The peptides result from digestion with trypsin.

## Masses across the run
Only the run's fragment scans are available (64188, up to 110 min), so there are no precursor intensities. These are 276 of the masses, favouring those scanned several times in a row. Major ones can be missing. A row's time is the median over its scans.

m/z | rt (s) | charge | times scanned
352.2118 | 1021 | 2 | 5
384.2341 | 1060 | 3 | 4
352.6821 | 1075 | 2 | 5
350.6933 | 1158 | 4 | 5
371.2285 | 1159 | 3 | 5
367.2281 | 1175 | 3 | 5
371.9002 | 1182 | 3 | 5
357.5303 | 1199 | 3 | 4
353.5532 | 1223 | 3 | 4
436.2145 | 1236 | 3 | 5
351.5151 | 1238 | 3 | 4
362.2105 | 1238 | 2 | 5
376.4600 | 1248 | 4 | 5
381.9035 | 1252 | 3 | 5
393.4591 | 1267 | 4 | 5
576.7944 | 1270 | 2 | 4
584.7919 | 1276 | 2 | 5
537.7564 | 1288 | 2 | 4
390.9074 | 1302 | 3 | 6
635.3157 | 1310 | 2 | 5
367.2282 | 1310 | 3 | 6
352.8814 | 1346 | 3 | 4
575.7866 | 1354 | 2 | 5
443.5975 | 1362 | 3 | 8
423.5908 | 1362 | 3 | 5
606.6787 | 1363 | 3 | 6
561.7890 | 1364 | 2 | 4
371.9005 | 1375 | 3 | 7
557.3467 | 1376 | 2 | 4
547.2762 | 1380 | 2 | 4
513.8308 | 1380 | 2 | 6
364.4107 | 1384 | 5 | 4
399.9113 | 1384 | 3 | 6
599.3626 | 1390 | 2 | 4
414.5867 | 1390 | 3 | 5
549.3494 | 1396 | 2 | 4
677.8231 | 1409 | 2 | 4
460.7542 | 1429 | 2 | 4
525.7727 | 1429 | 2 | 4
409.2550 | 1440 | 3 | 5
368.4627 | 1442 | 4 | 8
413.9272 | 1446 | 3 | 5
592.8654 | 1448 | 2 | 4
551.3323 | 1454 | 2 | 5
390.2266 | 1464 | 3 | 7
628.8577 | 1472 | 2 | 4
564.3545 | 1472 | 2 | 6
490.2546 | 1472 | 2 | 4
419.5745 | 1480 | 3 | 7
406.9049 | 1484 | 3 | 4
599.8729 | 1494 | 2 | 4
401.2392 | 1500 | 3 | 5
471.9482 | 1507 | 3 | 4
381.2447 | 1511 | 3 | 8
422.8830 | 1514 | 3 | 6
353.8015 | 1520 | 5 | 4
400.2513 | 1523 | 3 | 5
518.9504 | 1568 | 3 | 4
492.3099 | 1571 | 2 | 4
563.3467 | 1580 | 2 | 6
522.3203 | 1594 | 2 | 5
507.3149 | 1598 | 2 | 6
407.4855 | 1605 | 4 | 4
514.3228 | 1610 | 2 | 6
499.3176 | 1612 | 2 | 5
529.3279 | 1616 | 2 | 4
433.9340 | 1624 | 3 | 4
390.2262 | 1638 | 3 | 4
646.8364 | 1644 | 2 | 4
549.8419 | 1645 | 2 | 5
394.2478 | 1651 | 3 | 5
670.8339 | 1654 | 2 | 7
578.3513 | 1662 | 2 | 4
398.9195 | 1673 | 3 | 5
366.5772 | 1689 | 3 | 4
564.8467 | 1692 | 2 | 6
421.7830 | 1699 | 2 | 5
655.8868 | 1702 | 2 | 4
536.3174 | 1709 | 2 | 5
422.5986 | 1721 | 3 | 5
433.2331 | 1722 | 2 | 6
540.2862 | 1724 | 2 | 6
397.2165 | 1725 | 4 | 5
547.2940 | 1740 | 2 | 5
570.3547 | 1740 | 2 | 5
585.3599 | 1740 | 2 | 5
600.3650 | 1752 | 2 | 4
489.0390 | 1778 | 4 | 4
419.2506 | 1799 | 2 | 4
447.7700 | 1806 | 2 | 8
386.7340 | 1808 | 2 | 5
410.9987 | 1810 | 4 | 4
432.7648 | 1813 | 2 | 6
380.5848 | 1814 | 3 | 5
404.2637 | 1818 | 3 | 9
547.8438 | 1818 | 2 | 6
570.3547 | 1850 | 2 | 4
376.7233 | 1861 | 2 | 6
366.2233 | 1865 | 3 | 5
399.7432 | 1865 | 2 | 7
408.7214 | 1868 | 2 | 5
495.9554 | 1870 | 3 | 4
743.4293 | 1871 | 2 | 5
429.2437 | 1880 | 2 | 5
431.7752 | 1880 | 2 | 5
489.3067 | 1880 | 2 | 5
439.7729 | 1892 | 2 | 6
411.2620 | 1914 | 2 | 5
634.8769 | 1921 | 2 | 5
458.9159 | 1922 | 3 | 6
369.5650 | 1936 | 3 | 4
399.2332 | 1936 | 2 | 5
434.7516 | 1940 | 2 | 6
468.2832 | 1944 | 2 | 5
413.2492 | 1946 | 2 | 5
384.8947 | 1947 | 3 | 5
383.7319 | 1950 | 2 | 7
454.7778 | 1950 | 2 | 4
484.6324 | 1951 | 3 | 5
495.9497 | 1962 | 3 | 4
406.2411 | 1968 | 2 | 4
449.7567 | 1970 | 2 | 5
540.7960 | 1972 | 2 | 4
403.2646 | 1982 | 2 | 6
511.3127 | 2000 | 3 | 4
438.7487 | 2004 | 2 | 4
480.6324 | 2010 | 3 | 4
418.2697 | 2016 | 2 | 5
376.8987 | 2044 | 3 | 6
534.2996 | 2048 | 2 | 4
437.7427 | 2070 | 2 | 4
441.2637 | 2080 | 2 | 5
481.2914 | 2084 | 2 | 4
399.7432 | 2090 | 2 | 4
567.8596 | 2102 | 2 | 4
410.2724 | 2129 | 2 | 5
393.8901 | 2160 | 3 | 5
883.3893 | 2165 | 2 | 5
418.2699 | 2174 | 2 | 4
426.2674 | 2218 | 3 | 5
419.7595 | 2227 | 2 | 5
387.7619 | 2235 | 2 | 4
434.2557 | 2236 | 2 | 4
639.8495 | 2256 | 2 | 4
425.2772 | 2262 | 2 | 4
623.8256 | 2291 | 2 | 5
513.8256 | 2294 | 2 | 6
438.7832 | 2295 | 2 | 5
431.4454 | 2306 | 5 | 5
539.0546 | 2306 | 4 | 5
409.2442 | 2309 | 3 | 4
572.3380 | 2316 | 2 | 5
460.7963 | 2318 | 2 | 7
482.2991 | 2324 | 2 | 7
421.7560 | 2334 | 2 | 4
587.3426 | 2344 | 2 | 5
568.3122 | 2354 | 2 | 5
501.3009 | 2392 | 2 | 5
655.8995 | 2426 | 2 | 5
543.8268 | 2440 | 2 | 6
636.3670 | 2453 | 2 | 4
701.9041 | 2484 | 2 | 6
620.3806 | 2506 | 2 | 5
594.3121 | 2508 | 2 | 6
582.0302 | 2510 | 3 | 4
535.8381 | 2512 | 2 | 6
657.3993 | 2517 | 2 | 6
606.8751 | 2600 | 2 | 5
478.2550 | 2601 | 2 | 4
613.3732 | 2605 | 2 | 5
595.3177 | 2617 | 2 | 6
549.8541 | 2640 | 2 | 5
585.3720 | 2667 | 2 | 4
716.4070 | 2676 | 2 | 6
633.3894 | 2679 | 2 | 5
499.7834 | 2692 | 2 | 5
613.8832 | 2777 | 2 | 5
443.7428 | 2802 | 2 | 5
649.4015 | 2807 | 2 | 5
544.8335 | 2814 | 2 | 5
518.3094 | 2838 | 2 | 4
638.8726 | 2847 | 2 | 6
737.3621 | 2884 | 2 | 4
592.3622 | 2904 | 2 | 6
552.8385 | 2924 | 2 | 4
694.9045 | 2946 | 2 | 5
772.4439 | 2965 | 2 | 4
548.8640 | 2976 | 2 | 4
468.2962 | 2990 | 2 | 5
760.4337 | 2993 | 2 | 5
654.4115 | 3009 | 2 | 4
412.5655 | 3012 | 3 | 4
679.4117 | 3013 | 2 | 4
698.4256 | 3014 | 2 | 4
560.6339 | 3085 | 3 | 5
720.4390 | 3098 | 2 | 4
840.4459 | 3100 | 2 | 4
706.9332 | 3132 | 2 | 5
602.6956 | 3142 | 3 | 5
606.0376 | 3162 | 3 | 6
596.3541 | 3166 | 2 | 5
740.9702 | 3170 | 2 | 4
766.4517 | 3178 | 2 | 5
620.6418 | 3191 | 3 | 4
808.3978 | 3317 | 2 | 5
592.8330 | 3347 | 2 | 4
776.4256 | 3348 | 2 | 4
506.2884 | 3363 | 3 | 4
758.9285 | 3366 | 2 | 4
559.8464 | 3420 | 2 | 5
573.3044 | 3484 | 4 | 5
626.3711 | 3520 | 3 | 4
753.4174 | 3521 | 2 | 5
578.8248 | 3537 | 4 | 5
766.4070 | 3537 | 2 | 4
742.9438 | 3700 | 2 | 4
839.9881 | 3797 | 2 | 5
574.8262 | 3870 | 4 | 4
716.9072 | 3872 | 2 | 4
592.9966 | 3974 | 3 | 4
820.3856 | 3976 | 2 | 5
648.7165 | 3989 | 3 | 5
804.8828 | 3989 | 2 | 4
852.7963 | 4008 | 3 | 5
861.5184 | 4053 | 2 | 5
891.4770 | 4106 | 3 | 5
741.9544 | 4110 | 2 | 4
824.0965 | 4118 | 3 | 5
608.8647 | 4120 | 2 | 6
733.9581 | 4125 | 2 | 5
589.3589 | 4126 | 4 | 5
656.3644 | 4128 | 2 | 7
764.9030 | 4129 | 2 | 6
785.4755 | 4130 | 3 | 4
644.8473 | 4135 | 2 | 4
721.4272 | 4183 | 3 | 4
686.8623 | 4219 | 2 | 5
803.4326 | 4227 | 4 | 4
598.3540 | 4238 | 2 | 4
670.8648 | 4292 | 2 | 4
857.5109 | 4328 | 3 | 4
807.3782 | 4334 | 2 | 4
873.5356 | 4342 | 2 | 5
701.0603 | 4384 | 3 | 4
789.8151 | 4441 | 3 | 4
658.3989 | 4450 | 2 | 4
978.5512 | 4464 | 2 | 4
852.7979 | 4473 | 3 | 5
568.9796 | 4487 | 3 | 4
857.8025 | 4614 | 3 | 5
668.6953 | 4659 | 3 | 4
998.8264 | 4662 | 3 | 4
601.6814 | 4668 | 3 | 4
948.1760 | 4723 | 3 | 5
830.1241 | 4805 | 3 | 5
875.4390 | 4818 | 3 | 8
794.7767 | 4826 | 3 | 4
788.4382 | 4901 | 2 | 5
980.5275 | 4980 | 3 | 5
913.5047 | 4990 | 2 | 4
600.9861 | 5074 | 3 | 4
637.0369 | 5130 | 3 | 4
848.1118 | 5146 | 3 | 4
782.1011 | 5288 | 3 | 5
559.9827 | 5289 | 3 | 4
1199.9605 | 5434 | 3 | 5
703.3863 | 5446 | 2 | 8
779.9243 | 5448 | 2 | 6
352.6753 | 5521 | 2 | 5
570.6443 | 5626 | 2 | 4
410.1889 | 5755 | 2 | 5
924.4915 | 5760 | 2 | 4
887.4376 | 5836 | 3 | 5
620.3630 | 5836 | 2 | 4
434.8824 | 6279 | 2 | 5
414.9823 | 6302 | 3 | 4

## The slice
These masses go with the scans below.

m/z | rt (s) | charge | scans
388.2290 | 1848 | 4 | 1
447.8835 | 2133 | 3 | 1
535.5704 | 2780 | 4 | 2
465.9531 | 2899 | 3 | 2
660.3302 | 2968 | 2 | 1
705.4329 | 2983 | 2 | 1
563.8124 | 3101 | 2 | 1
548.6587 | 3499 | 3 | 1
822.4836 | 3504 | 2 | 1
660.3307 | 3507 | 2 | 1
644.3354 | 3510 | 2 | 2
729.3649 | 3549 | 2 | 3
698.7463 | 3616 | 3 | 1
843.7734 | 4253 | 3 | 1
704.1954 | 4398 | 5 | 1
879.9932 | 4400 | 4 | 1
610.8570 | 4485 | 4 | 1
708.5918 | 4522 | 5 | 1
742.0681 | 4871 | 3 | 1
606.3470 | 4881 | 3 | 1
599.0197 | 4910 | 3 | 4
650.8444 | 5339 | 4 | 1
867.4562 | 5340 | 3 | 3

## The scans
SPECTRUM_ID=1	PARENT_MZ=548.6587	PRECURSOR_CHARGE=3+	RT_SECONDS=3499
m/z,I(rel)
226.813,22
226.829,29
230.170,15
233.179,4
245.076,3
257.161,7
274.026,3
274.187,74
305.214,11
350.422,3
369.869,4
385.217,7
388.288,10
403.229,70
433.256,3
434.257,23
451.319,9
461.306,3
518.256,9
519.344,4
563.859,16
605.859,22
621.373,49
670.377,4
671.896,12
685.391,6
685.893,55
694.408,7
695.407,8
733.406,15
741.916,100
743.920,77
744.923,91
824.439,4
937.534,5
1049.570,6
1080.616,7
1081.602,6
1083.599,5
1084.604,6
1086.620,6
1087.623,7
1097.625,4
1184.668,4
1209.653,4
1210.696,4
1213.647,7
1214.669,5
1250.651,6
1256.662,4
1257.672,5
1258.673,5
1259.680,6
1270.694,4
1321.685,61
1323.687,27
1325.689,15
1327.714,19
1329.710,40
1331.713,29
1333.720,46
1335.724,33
Fragment matches: y2-NH3 at 257.16; y2 at 274.19; cleaved tag at 305.21; y3-H2O at 385.22; y3 at 403.23; b1 at 434.26; y4 at 518.26; a2 at 519.34; b4 2+ at 563.86; y7 2+ at 605.86; b5 2+ at 621.37; b6 2+ at 685.89; b3 at 694.41; internal FK[TMTpro]D at 695.41; y6 at 1097.63
Putative peptide: [TMTpro]-ELFK[TMTpro]DEVR (99%)

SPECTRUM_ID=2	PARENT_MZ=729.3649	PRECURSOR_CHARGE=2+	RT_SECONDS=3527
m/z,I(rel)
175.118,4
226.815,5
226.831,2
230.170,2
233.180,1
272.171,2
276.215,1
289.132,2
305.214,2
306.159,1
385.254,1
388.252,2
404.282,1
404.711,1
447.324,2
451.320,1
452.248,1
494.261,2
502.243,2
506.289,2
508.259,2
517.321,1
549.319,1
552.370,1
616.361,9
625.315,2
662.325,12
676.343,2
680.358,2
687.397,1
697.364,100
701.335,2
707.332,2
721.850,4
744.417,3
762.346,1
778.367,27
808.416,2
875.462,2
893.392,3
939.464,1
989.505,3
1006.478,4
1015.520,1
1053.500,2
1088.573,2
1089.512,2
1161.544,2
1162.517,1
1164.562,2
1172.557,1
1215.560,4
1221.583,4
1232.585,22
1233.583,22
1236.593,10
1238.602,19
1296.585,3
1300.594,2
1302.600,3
Fragment matches: y1 at 175.12; y2-NH3 at 289.13; cleaved tag at 305.21; y2 at 306.16; b1 at 452.25; y4-NH3 at 502.24; b3-CH4SO at 616.36; b3 at 680.36; b4-CH4SO at 687.40; p-CH4SO 2+ at 697.36; y6 at 707.33; b5-CH4SO at 744.42; y7 at 778.37; b5 at 808.42; b6-CH4SO at 875.46; y8 at 893.39; b6 at 939.46; b7-CH4SO at 989.51; y9 at 1006.48; b7 at 1053.50; b8-CH4SO at 1088.57
Putative peptide: [TMTpro]-M[Oxidation]LDAGMNVMR (99%)

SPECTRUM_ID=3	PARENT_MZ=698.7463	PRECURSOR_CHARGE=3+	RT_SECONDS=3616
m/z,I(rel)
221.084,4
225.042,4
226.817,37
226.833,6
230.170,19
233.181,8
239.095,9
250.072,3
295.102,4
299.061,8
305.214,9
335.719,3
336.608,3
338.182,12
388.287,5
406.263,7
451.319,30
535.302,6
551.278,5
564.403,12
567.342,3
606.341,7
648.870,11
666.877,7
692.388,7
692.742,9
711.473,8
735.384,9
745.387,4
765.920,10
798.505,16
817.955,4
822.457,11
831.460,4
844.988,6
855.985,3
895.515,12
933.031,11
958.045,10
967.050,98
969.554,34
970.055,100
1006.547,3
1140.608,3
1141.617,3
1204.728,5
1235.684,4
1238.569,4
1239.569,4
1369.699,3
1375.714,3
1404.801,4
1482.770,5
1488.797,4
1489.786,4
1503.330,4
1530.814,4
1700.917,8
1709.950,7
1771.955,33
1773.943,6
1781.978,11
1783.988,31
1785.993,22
Fragment matches: cleaved tag at 305.21; b1 at 406.26; y1 at 451.32; b2 at 535.30; y2 at 564.40; b3 at 606.34; b6 2+ at 648.87; b7 2+ at 692.39; p-H2O 3+ at 692.74; y3 at 711.47; b4 at 735.38; b8 2+ at 765.92; y4 at 798.51; b9 2+ at 822.46; y9 2+ at 844.99; b8 at 1530.81
Putative peptide: [TMTpro]-TEAEK[TMTpro]ESFLK[TMTpro] (99%)

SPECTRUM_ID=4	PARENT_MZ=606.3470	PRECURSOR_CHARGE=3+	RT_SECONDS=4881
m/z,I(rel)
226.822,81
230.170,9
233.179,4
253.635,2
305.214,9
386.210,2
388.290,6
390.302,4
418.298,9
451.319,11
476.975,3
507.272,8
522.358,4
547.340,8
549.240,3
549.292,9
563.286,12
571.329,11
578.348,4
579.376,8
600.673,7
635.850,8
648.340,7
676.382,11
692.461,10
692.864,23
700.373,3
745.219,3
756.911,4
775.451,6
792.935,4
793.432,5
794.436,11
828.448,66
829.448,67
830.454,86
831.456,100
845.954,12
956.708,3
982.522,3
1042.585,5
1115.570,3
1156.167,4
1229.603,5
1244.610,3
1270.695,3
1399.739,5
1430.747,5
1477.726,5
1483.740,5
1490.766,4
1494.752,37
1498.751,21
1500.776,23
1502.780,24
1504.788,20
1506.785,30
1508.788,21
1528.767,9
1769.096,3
Fragment matches: cleaved tag at 305.21; a1 at 390.30; b1 at 418.30; y1 at 451.32; y2 at 522.36; b2 at 547.34; y8 2+ at 571.33; y3 at 579.38; p-NH3 3+ at 600.67; y9 2+ at 635.85; b3 at 676.38; y4 at 692.46; y10 2+ at 700.37; b4 at 775.45; y7 at 1042.59; y9 at 1270.70; y10 at 1399.74
Putative peptide: [TMTpro]-LEEVAQELGAK[TMTpro] plus a sodium ion in place of a proton (+21.982 Da), site not determined (40%)

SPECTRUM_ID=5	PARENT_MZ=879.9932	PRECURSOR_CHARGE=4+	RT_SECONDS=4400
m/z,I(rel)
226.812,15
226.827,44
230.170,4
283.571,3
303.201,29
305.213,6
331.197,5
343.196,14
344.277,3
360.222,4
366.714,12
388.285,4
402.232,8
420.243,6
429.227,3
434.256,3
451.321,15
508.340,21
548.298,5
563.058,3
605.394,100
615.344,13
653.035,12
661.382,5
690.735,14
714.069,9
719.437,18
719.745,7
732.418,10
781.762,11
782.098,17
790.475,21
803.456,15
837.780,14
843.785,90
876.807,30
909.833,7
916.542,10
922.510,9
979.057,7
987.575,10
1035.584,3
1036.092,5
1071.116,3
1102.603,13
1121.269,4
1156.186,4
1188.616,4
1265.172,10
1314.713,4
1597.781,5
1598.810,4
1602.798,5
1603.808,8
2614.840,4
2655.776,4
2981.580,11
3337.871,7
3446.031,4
Fragment matches: y3 2+ at 303.20; cleaved tag at 305.21; y4 2+ at 360.22; b1 at 420.24; y1 at 451.32; y2 at 508.34; b2 at 548.30; y3 at 605.39; b12 3+ at 615.34; b13 3+ at 653.04; b3 at 661.38; b14 3+ at 690.74; y4 at 719.44; b15 3+ at 719.75; b4 at 732.42; b17 3+ at 781.76; b17 3+ isotope at 782.10; y5 at 790.48; b5 at 803.46; b19 3+ at 843.79; b20 3+ at 876.81; b21 3+ at 909.83; b6 at 916.54; b12 2+ at 922.51; b13 2+ at 979.06; b7 at 987.58; b14 2+ at 1035.58; b14 2+ isotope at 1036.09; b8 at 1102.60; b19 2+ at 1265.17; b20 2+ at 1314.71
Putative peptide: [TMTpro]-DQLAAIADGHK[TMTpro]DILSADADVVANPGK[TMTpro] (99%)

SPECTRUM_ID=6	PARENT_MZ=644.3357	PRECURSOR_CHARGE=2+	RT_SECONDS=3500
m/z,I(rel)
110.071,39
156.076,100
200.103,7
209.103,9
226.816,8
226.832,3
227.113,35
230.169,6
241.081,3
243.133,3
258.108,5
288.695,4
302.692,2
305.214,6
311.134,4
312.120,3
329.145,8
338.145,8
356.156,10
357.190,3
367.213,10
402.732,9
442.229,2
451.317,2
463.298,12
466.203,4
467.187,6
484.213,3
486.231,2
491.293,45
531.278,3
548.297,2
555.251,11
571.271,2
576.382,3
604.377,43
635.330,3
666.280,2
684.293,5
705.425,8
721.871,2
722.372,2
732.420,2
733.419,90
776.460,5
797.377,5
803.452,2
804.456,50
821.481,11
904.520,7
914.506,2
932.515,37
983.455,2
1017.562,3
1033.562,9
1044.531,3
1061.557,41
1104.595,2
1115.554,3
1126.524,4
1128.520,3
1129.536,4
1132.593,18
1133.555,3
Fragment matches: imm H at 110.07; y1 at 156.08; internal AQ at 200.10; y2-H2O at 209.10; y2 at 227.11; internal LE at 243.13; internal QE at 258.11; cleaved tag at 305.21; internal EAQ-H2O at 311.13; internal EAQ at 329.15; y3-H2O at 338.15; y3 at 356.16; internal LEAQ at 442.23; a1 at 463.30; y4-H2O at 466.20; y4-NH3 at 467.19; y4 at 484.21; b1 at 491.29; y5 at 555.25; a2 at 576.38; b2 at 604.38; p-H2O 2+ at 635.33; y6-H2O at 666.28; y6 at 684.29; a3 at 705.43; b3 at 733.42; a4 at 776.46; y7 at 797.38; b4 at 804.46; a5 at 904.52; b5-H2O at 914.51; b5 at 932.52; a6 at 1033.56; b6-NH3 at 1044.53; b6 at 1061.56; a7 at 1104.60; b7 at 1132.59
Putative peptide: [TMTpro]-WLEAQEAH (99%)

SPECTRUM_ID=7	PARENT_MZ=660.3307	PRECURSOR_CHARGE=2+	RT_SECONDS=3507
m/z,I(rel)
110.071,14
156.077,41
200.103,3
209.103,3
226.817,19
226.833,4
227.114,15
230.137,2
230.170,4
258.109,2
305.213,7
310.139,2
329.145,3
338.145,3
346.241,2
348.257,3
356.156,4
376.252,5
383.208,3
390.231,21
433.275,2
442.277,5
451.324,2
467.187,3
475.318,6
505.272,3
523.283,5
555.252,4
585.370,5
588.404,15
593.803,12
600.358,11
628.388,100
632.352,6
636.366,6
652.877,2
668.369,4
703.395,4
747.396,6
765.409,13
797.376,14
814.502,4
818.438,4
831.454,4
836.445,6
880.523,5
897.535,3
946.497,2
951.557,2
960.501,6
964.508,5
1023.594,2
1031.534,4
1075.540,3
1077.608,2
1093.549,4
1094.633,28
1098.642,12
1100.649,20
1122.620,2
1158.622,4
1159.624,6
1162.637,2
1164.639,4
Against scan 6, this peptide measures about 31.99 Da heavier. The peaks in common include that scan's y1, y2, y3, y5 and y7. Shifted by that mass: that scan's b1 to 523.28, b2 to 636.37, b3 to 765.41, b4 to 836.45, b5 to 964.51.
Fragment matches: imm H at 110.07; y1 at 156.08; y2-H2O at 209.10; y2 at 227.11; cleaved tag at 305.21; internal EAQ at 329.15; y3-H2O at 338.15; y3 at 356.16; y4-NH3 at 467.19; b1 at 523.28; y5 at 555.25; b2 at 636.37; b3-H2O at 747.40; b3 at 765.41; y7 at 797.38; b4-H2O at 818.44; b4 at 836.45; b5-H2O at 946.50; b5 at 964.51; b6-H2O at 1075.54; b6 at 1093.55
Putative peptide: [TMTpro]-W[Dioxidation]LEAQEAH (90%)

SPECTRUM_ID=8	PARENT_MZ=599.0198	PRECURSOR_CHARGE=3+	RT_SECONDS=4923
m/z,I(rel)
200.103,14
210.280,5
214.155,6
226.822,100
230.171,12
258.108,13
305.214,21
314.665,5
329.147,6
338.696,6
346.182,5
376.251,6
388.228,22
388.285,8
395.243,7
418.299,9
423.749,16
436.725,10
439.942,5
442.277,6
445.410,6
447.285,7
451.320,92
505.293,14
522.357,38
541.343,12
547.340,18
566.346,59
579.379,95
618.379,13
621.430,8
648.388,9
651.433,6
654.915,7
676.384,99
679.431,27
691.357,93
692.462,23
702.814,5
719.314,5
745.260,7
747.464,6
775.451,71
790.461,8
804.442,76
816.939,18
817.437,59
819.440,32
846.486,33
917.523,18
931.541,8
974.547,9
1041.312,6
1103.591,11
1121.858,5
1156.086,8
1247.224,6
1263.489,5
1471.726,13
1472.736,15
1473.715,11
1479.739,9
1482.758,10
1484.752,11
Fragment matches: cleaved tag at 305.21; internal AQE at 329.15; b1 at 418.30; y1 at 451.32; y2 at 522.36; b2 at 547.34; y3 at 579.38; a3 at 648.39; b3 at 676.38; y4 at 692.46; b4 at 775.45; b5 at 846.49; b6 at 974.55; b7 at 1103.59
Putative peptide: [TMTpro]-LEEVAQELGAK[TMTpro] (99%)

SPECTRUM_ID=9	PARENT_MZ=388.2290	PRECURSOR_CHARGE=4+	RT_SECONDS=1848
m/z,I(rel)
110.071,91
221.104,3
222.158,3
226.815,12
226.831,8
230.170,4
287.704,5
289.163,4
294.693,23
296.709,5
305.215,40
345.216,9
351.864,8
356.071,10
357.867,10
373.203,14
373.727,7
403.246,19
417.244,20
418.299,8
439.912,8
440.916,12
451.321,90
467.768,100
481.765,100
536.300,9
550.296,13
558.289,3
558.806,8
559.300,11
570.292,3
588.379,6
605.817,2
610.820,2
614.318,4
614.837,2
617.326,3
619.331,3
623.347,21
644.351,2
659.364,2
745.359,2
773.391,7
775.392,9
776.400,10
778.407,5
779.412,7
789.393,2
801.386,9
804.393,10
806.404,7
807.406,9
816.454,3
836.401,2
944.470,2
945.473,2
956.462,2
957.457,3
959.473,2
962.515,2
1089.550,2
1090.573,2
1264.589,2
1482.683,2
Fragment matches: imm H at 110.07; b2 2+ at 287.70; y2 2+ at 294.69; cleaved tag at 305.22; b3 2+ at 345.22; b4 2+ at 373.73; b5 2+ at 417.24; b1 at 418.30; y1 at 451.32; b6 2+ at 481.77; b7 2+ at 550.30; y7-NH3 2+ at 558.29; y2 at 588.38; b5-NH3 at 816.45; y6-NH3 at 959.47; b6 at 962.52
Putative peptide: [TMTpro]-LRDGSEHK[TMTpro] (99%)

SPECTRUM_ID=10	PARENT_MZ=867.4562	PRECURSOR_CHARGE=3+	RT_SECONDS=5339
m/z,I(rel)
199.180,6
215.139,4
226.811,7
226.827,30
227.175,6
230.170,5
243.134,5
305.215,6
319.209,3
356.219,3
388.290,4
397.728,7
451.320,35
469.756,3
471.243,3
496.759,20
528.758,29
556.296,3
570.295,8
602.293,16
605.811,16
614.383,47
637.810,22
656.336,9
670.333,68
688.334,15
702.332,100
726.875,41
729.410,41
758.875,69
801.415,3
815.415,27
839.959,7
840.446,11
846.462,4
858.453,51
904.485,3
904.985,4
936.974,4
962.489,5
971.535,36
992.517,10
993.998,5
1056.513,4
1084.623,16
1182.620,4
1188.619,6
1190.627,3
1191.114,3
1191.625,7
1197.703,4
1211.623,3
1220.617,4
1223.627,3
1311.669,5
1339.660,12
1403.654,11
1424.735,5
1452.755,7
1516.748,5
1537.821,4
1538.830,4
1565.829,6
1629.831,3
Fragment matches: internal LL-CO at 199.18; internal EL-CO at 215.14; internal LL at 227.18; internal EL at 243.13; cleaved tag at 305.22; internal ELL at 356.22; b4 2+ at 397.73; y1 at 451.32; b5 2+ at 471.24; b6 2+ at 528.76; b7 2+ at 602.29; y2 at 614.38; b8 2+ at 637.81; b9 2+ at 702.33; y3 at 729.41; b10 2+ at 758.88; b11 2+ at 815.42; y4-H2O at 840.45; y4 at 858.45; y5 at 971.54; b6-CH4SO at 992.52; b14 2+ at 994.00; b6 at 1056.51; y6 at 1084.62; y7 at 1197.70; b9-CH4SO at 1339.66; b9 at 1403.65; b10 at 1516.75; b11-CH4SO at 1565.83; b11 at 1629.83
Putative peptide: [TMTpro]-RGFEM[Oxidation]DFAELLLEDYK[TMTpro] (99%)

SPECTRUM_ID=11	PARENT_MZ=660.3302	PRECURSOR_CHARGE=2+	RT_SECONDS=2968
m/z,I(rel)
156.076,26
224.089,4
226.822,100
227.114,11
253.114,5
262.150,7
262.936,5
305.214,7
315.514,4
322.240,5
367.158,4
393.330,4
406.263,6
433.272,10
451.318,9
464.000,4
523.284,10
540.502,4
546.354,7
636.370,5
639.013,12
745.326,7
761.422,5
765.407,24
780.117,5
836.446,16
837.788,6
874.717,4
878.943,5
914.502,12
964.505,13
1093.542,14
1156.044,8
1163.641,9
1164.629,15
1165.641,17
The same precursor as scan 7, but 9 min earlier. Shared peaks include that scan's b1, b2, b3, b4, b5, b6, y1 and y2.
Fragment matches: y1 at 156.08; y2 at 227.11; cleaved tag at 305.21; b1 at 523.28; b2 at 636.37; b3 at 765.41; b4 at 836.45; b5 at 964.51; b6 at 1093.54
Putative peptide: [TMTpro]-W[Dioxidation]LEAQEAH (90%)

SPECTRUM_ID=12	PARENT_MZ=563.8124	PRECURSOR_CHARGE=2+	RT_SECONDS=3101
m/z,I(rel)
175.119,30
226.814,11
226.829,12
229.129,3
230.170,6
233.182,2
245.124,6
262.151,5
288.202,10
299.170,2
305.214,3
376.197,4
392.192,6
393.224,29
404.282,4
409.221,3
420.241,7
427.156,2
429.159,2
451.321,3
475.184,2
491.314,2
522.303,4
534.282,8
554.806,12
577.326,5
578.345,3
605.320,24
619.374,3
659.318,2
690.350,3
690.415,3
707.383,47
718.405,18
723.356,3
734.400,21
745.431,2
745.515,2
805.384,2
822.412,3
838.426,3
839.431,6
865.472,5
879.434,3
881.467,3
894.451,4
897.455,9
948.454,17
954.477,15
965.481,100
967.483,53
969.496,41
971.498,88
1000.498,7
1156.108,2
Fragment matches: y1 at 175.12; y2-NH3 at 245.12; y2 at 262.15; internal NAL at 299.17; cleaved tag at 305.21; y3-NH3 at 392.19; y3 at 409.22; b1 at 420.24; y4 at 522.30; b2 at 534.28; p-H2O 2+ at 554.81; a3 at 577.33; b3 at 605.32; y6-NH3 at 690.35; y6 at 707.38; b4 at 718.41; b5 at 865.47
Putative peptide: [TMTpro]-DNALFSR (99%)

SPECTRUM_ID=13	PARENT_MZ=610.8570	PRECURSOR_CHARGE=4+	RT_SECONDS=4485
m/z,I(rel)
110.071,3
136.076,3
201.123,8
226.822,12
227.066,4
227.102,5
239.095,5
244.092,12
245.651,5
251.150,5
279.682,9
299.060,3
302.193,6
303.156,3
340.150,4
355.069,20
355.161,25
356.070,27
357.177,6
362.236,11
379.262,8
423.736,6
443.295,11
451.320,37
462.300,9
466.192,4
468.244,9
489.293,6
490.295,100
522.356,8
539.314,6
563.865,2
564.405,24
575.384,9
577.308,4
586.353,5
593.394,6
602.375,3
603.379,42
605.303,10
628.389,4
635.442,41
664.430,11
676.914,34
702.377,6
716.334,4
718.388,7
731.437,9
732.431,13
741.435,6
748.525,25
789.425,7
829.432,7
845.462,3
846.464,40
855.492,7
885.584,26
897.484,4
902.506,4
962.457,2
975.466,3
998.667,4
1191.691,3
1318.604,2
Fragment matches: imm H at 110.07; internal EP at 227.10; internal QD at 244.09; internal IH at 251.15; internal PEQ at 355.16; internal IQD at 357.18; b1 at 362.24; y5 2+ at 443.30; y1 at 451.32; a2 at 462.30; internal PEQI at 468.24; b2 at 490.30; y7 2+ at 563.87; y2 at 564.41; a3 at 575.38; b3-NH3 at 586.35; b3 at 603.38; internal PEQIH at 605.30; y8 2+ at 628.39; y3 at 635.44; y9 2+ at 676.91; internal PEQIHL at 718.39; b4 at 731.44; y10-H2O 2+ at 732.43; y10 2+ at 741.44; y4 at 748.53; b5-NH3 at 829.43; b5 at 846.46; y12 2+ at 855.49; y5 at 885.58; y6 at 998.67
Putative peptide: [TMTpro]-GQIQDIEPEQIHLAIK[TMTpro] (99%)

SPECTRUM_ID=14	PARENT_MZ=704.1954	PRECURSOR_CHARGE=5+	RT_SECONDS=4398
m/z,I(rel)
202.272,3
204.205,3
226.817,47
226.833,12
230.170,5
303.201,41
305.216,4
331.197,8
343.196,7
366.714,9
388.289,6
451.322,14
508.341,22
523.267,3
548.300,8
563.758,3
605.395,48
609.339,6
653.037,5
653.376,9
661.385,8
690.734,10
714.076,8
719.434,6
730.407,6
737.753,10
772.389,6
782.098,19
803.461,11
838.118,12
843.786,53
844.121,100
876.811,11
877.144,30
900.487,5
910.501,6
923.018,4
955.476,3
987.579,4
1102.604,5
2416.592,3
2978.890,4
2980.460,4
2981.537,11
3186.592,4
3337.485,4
Same neutral mass as scan 5, at another charge and at about the same time. The peaks in common include that scan's b14 3+, b19 3+, b20 3+, y1, y2, y3, y3 2+ and y4.
Fragment matches: y3 2+ at 303.20; cleaved tag at 305.22; y1 at 451.32; y2 at 508.34; b2 at 548.30; y3 at 605.40; b13 3+ at 653.04; b13 3+ isotope at 653.38; b3 at 661.39; b14 3+ at 690.73; y4 at 719.43; b5 at 803.46; b19 3+ at 843.79; y19 3+ at 844.12; b20 3+ at 876.81; b20 3+ isotope at 877.14; b7 at 987.58; b8 at 1102.60
Putative peptide: [TMTpro]-DQLAAIADGHK[TMTpro]DILSADADVVANPGK[TMTpro] (99%)

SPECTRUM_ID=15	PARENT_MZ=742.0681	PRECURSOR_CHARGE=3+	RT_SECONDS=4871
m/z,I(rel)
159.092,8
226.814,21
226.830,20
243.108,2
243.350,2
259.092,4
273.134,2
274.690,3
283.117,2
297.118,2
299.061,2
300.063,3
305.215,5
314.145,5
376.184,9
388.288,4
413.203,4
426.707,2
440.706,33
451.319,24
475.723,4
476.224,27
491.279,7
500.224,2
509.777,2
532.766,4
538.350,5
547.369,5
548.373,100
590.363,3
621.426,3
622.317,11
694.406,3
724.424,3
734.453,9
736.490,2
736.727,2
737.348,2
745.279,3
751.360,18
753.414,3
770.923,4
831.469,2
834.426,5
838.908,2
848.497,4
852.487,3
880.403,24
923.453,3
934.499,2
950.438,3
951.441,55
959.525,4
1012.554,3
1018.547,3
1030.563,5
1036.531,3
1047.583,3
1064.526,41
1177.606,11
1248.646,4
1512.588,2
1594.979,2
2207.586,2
Fragment matches: imm W at 159.09; internal QN at 243.11; internal EE at 259.09; y2 2+ at 274.69; cleaved tag at 305.22; internal AQN at 314.15; y1 at 451.32; b2 at 491.28; internal AQNW at 500.22; y2 at 548.37; b3 at 622.32; y3 at 734.45; b4 at 751.36; y4-NH3 at 831.47; y4 at 848.50; b5 at 880.40; b6 at 951.44; y5-NH3 at 959.53; y6-NH3 at 1030.56; a7 at 1036.53; y6 at 1047.58; b7 at 1064.53; b8 at 1177.61; b9 at 1248.65
Putative peptide: [TMTpro]-GEMEEALIAQNWPK[TMTpro] (99%)

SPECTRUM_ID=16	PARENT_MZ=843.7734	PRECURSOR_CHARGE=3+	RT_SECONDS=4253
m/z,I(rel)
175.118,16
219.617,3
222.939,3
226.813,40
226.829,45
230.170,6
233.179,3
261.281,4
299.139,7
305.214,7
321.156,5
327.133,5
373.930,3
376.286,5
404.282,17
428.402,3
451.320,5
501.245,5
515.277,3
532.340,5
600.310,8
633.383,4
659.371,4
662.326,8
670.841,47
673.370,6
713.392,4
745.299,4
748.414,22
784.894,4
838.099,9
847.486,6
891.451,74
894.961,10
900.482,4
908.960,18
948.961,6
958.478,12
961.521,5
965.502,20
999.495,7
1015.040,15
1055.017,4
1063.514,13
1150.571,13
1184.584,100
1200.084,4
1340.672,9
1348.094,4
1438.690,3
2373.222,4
Fragment matches: y1 at 175.12; internal YY-CO at 299.14; cleaved tag at 305.21; y2-NH3 at 321.16; internal YY at 327.13; a1 at 376.29; b1 at 404.28; y3 at 501.25; b2 at 532.34; y4 at 600.31; b3 at 633.38; y10-NH3 2+ at 662.33; y10 2+ at 670.84; b9 2+ at 673.37; y5 at 713.39; b4 at 748.41; y12 2+ at 784.89; p-NH3 3+ at 838.10; b5 at 847.49; y14 2+ at 891.45; b13 2+ at 908.96; y15 2+ at 948.96; y7 at 958.48; b6 at 961.52; b14 2+ at 965.50; y16 2+ at 999.50; b15 2+ at 1015.04; y17-NH3 2+ at 1055.02; y17 2+ at 1063.51; y9 at 1184.58; y10 at 1340.67; y11-NH3 at 1438.69
Putative peptide: [TMTpro]-VQTDVNLDRPENMIVYYR (99%)

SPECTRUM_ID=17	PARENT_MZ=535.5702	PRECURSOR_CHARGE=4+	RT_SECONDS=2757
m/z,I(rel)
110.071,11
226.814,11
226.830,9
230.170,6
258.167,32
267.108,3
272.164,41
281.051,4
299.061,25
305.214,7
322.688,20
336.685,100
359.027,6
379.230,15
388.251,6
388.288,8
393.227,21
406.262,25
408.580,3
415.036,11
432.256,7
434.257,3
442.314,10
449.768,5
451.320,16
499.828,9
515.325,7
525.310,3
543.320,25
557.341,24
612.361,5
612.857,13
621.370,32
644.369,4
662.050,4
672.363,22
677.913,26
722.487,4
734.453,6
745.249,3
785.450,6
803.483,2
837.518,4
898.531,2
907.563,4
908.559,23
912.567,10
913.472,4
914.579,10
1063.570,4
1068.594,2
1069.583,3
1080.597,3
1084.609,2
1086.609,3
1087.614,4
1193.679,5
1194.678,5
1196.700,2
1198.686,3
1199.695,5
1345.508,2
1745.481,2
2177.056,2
Fragment matches: imm H at 110.07; internal HE at 267.11; b2 2+ at 272.16; cleaved tag at 305.21; b3 2+ at 336.69; b4 2+ at 393.23; b1 at 406.26; y9 4+ at 434.26; y2 2+ at 442.31; b5 2+ at 449.77; y1 at 451.32; y3 2+ at 499.83; a2 at 515.33; b2-H2O at 525.31; b2 at 543.32; y4 2+ at 557.34; y5-H2O 2+ at 612.36; y5-NH3 2+ at 612.86; y5 2+ at 621.37; a3 at 644.37; b3 at 672.36; y6 2+ at 677.91; y7 2+ at 734.45; b4 at 785.45; b5 at 898.53
Putative peptide: [TMTpro]-THEILQDDK[TMTpro]K[TMTpro] (99%)

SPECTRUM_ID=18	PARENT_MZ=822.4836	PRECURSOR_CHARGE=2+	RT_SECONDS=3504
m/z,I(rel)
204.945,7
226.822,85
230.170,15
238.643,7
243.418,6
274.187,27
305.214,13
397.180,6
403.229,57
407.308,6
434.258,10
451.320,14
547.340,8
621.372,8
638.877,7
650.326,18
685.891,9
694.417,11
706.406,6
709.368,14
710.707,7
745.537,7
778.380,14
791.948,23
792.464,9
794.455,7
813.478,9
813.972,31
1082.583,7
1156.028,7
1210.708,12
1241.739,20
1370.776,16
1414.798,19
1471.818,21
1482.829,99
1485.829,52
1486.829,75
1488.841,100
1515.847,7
Same neutral mass as scan 1, at another charge and at about the same time. Recurring here: that scan's b1, b5 2+, b6 2+, y2 and y3.
Fragment matches: y2 at 274.19; cleaved tag at 305.21; y3 at 403.23; b1 at 434.26; b2 at 547.34; b5 2+ at 621.37; b6 2+ at 685.89; p-H2O 2+ at 813.48; p-NH3 2+ at 813.97; y7 at 1210.71; b5 at 1241.74; b6 at 1370.78
Putative peptide: [TMTpro]-ELFK[TMTpro]DEVR (95%)

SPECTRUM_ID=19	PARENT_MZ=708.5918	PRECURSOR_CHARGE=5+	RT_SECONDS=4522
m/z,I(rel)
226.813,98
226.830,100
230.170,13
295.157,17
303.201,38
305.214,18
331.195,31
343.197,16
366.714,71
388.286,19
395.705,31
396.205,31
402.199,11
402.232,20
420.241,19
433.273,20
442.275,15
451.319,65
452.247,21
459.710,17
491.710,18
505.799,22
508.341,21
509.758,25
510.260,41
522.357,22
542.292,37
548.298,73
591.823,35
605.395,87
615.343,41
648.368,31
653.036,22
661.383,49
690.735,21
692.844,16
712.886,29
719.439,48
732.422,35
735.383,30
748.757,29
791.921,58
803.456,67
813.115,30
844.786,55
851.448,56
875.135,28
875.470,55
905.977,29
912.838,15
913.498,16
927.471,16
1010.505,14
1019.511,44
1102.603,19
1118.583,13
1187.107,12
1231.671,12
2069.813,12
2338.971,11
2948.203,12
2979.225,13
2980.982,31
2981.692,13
Compared with scan 5, the neutral mass is about 21.98 Da heavier. The peaks in common include that scan's b12 3+, b13 3+, b14 3+, y1, y2, y3, y3 2+ and y4.
Fragment matches: y3 2+ at 303.20; cleaved tag at 305.21; b1 at 420.24; y1 at 451.32; y2 at 508.34; b2 at 548.30; y3 at 605.40; b12 3+ at 615.34; b13 3+ at 653.04; b3 at 661.38; b14 3+ at 690.74; y4 at 719.44; b4 at 732.42; y12 2+ at 735.38; y13 2+ at 791.92; b5 at 803.46; y18 3+ at 813.12; y19 3+ at 851.45; y20 3+ at 875.14; y20 3+ isotope at 875.47; y15 2+ at 905.98; y21 3+ at 912.84; b12-H2O 2+ at 913.50; b8 at 1102.60
Putative peptide: [TMTpro]-DQLAAIADGHK[TMTpro]DILSADADVVANPGK[TMTpro] with a sodium ion in place of a proton (+21.982 Da); the site is not settled (90%)

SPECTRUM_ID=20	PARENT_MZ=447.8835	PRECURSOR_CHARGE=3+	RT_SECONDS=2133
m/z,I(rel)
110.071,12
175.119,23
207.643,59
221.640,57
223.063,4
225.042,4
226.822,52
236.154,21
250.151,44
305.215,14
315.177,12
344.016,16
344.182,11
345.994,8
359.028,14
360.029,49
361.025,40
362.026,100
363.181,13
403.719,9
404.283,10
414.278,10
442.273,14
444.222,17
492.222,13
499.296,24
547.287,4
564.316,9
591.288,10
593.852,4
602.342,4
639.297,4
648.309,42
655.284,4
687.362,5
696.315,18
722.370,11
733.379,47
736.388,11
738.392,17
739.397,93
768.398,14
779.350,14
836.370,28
Fragment matches: imm H at 110.07; y1 at 175.12; b1 2+ at 221.64; b2 2+ at 250.15; cleaved tag at 305.22; y3 at 363.18; a1 at 414.28; b1 at 442.27; y4 at 492.22; b2 at 499.30; y5 at 639.30; y6 at 696.32; y7-CH4SO at 779.35; y8-CH4SO at 836.37
Putative peptide: [TMTpro]-HGM[Oxidation]GFEGMR (99%)

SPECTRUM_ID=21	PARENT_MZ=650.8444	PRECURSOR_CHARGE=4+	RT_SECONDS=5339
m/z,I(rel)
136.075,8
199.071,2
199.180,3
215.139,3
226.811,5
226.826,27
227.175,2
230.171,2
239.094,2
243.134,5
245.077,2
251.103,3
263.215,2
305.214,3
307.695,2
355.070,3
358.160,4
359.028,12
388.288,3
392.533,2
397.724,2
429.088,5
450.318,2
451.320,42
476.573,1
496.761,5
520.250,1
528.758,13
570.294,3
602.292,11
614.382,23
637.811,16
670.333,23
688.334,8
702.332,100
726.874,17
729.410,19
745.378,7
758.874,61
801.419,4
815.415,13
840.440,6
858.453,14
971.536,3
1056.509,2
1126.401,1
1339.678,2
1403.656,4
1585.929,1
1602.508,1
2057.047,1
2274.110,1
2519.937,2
The same neutral mass as scan 10, at another charge and at about the same time. Shared peaks include that scan's b9 2+, b10 2+, b11 2+, y1, y2, y3, y4 and y5.
Fragment matches: imm Y at 136.08; internal LL-CO at 199.18; internal EL-CO at 215.14; internal LL at 227.18; internal EL at 243.13; internal ED at 245.08; cleaved tag at 305.21; y2 2+ at 307.70; internal LED at 358.16; b4 2+ at 397.72; y1 at 451.32; b6-NH3 2+ at 520.25; b6 2+ at 528.76; b7 2+ at 602.29; y2 at 614.38; b8 2+ at 637.81; b9 2+ at 702.33; y3 at 729.41; b10 2+ at 758.87; b11 2+ at 815.42; y4-H2O at 840.44; y4 at 858.45; y5 at 971.54; b6 at 1056.51; b9 at 1403.66
Putative peptide: [TMTpro]-RGFEM[Oxidation]DFAELLLEDYK[TMTpro] (99%)

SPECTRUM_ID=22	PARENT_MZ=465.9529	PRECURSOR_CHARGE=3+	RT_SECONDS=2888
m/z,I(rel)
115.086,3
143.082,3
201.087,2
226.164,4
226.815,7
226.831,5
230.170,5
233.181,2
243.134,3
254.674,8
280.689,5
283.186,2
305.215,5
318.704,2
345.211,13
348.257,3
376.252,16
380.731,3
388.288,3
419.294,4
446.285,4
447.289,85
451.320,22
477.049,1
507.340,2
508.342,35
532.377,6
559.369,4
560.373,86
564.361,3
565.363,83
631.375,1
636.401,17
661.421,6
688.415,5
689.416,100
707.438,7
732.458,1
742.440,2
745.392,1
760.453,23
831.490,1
Fragment matches: internal AA-CO at 115.09; internal AA at 143.08; internal EA at 201.09; y1 2+ at 226.16; internal IE at 243.13; y2 2+ at 254.67; y3 2+ at 283.19; cleaved tag at 305.22; y4 2+ at 318.70; a1 at 348.26; b1 at 376.25; a2 at 419.29; b2 at 447.29; y1 at 451.32; y2 at 508.34; a3 at 532.38; b3 at 560.37; y3 at 565.36; y4 at 636.40; a4 at 661.42; b4 at 689.42; y5 at 707.44; a5 at 732.46; b5-H2O at 742.44; b5 at 760.45; b6 at 831.49
Putative peptide: [TMTpro]-AAIEAAGGK[TMTpro] (80%) / [TMTpro]-AALEAAGGK[TMTpro] (20%)

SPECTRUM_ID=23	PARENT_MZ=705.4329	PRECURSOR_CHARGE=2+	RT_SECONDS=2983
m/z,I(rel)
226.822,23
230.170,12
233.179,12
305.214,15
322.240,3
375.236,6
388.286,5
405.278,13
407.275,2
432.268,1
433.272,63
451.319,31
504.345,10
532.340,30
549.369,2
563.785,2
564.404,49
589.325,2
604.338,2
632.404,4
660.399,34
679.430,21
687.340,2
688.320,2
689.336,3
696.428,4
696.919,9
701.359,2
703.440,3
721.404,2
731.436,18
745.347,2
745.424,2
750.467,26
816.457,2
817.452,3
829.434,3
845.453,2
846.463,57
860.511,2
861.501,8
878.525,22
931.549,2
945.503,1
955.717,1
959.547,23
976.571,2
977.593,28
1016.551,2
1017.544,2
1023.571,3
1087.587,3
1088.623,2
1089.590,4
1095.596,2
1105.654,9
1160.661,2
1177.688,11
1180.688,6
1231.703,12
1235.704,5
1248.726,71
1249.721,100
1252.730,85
Fragment matches: cleaved tag at 305.21; a1 at 405.28; b1 at 433.27; y1 at 451.32; a2 at 504.35; b2 at 532.34; y2 at 564.40; a3 at 632.40; b3 at 660.40; y3 at 679.43; p-H2O 2+ at 696.43; p-NH3 2+ at 696.92; a4 at 703.44; b4 at 731.44; y4 at 750.47; b5-NH3 at 829.43; b5 at 846.46; y5-H2O at 860.51; y5-NH3 at 861.50; y5 at 878.53; a6 at 931.55; b6 at 959.55; y6 at 977.59
Putative peptide: [TMTpro]-QVQADLK[TMTpro] (99%)

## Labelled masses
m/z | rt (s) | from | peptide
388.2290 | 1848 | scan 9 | [TMTpro]-LRDGSEHK[TMTpro]
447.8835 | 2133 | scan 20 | [TMTpro]-HGM[Oxidation]GFEGMR
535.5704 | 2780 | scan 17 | [TMTpro]-THEILQDDK[TMTpro]K[TMTpro]
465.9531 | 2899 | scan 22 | [TMTpro]-AAIEAAGGK[TMTpro] (I or L uncertain)
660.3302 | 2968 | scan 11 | [TMTpro]-W[Dioxidation]LEAQEAH
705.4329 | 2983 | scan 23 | [TMTpro]-QVQADLK[TMTpro]
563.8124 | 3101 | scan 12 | [TMTpro]-DNALFSR
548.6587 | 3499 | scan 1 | [TMTpro]-ELFK[TMTpro]DEVR
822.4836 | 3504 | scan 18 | [TMTpro]-ELFK[TMTpro]DEVR
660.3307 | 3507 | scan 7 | [TMTpro]-W[Dioxidation]LEAQEAH
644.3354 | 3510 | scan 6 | [TMTpro]-WLEAQEAH
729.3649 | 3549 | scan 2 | [TMTpro]-M[Oxidation]LDAGMNVMR
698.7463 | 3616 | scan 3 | [TMTpro]-TEAEK[TMTpro]ESFLK[TMTpro]
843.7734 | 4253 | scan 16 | [TMTpro]-VQTDVNLDRPENMIVYYR
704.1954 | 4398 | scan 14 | [TMTpro]-DQLAAIADGHK[TMTpro]DILSADADVVANPGK[TMTpro]
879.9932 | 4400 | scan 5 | [TMTpro]-DQLAAIADGHK[TMTpro]DILSADADVVANPGK[TMTpro]
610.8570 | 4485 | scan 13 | [TMTpro]-GQIQDIEPEQIHLAIK[TMTpro]
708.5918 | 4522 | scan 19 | [TMTpro]-DQLAAIADGHK[TMTpro]DILSADADVVANPGK[TMTpro] with a sodium ion in place of a proton (+21.982 Da); the site is not settled
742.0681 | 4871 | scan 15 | [TMTpro]-GEMEEALIAQNWPK[TMTpro]
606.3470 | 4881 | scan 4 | [TMTpro]-LEEVAQELGAK[TMTpro] with a sodium ion in place of a proton (+21.982 Da) (unlocalised) (only a guess)
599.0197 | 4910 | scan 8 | [TMTpro]-LEEVAQELGAK[TMTpro]
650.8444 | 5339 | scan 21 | [TMTpro]-RGFEM[Oxidation]DFAELLLEDYK[TMTpro]
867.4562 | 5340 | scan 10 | [TMTpro]-RGFEM[Oxidation]DFAELLLEDYK[TMTpro]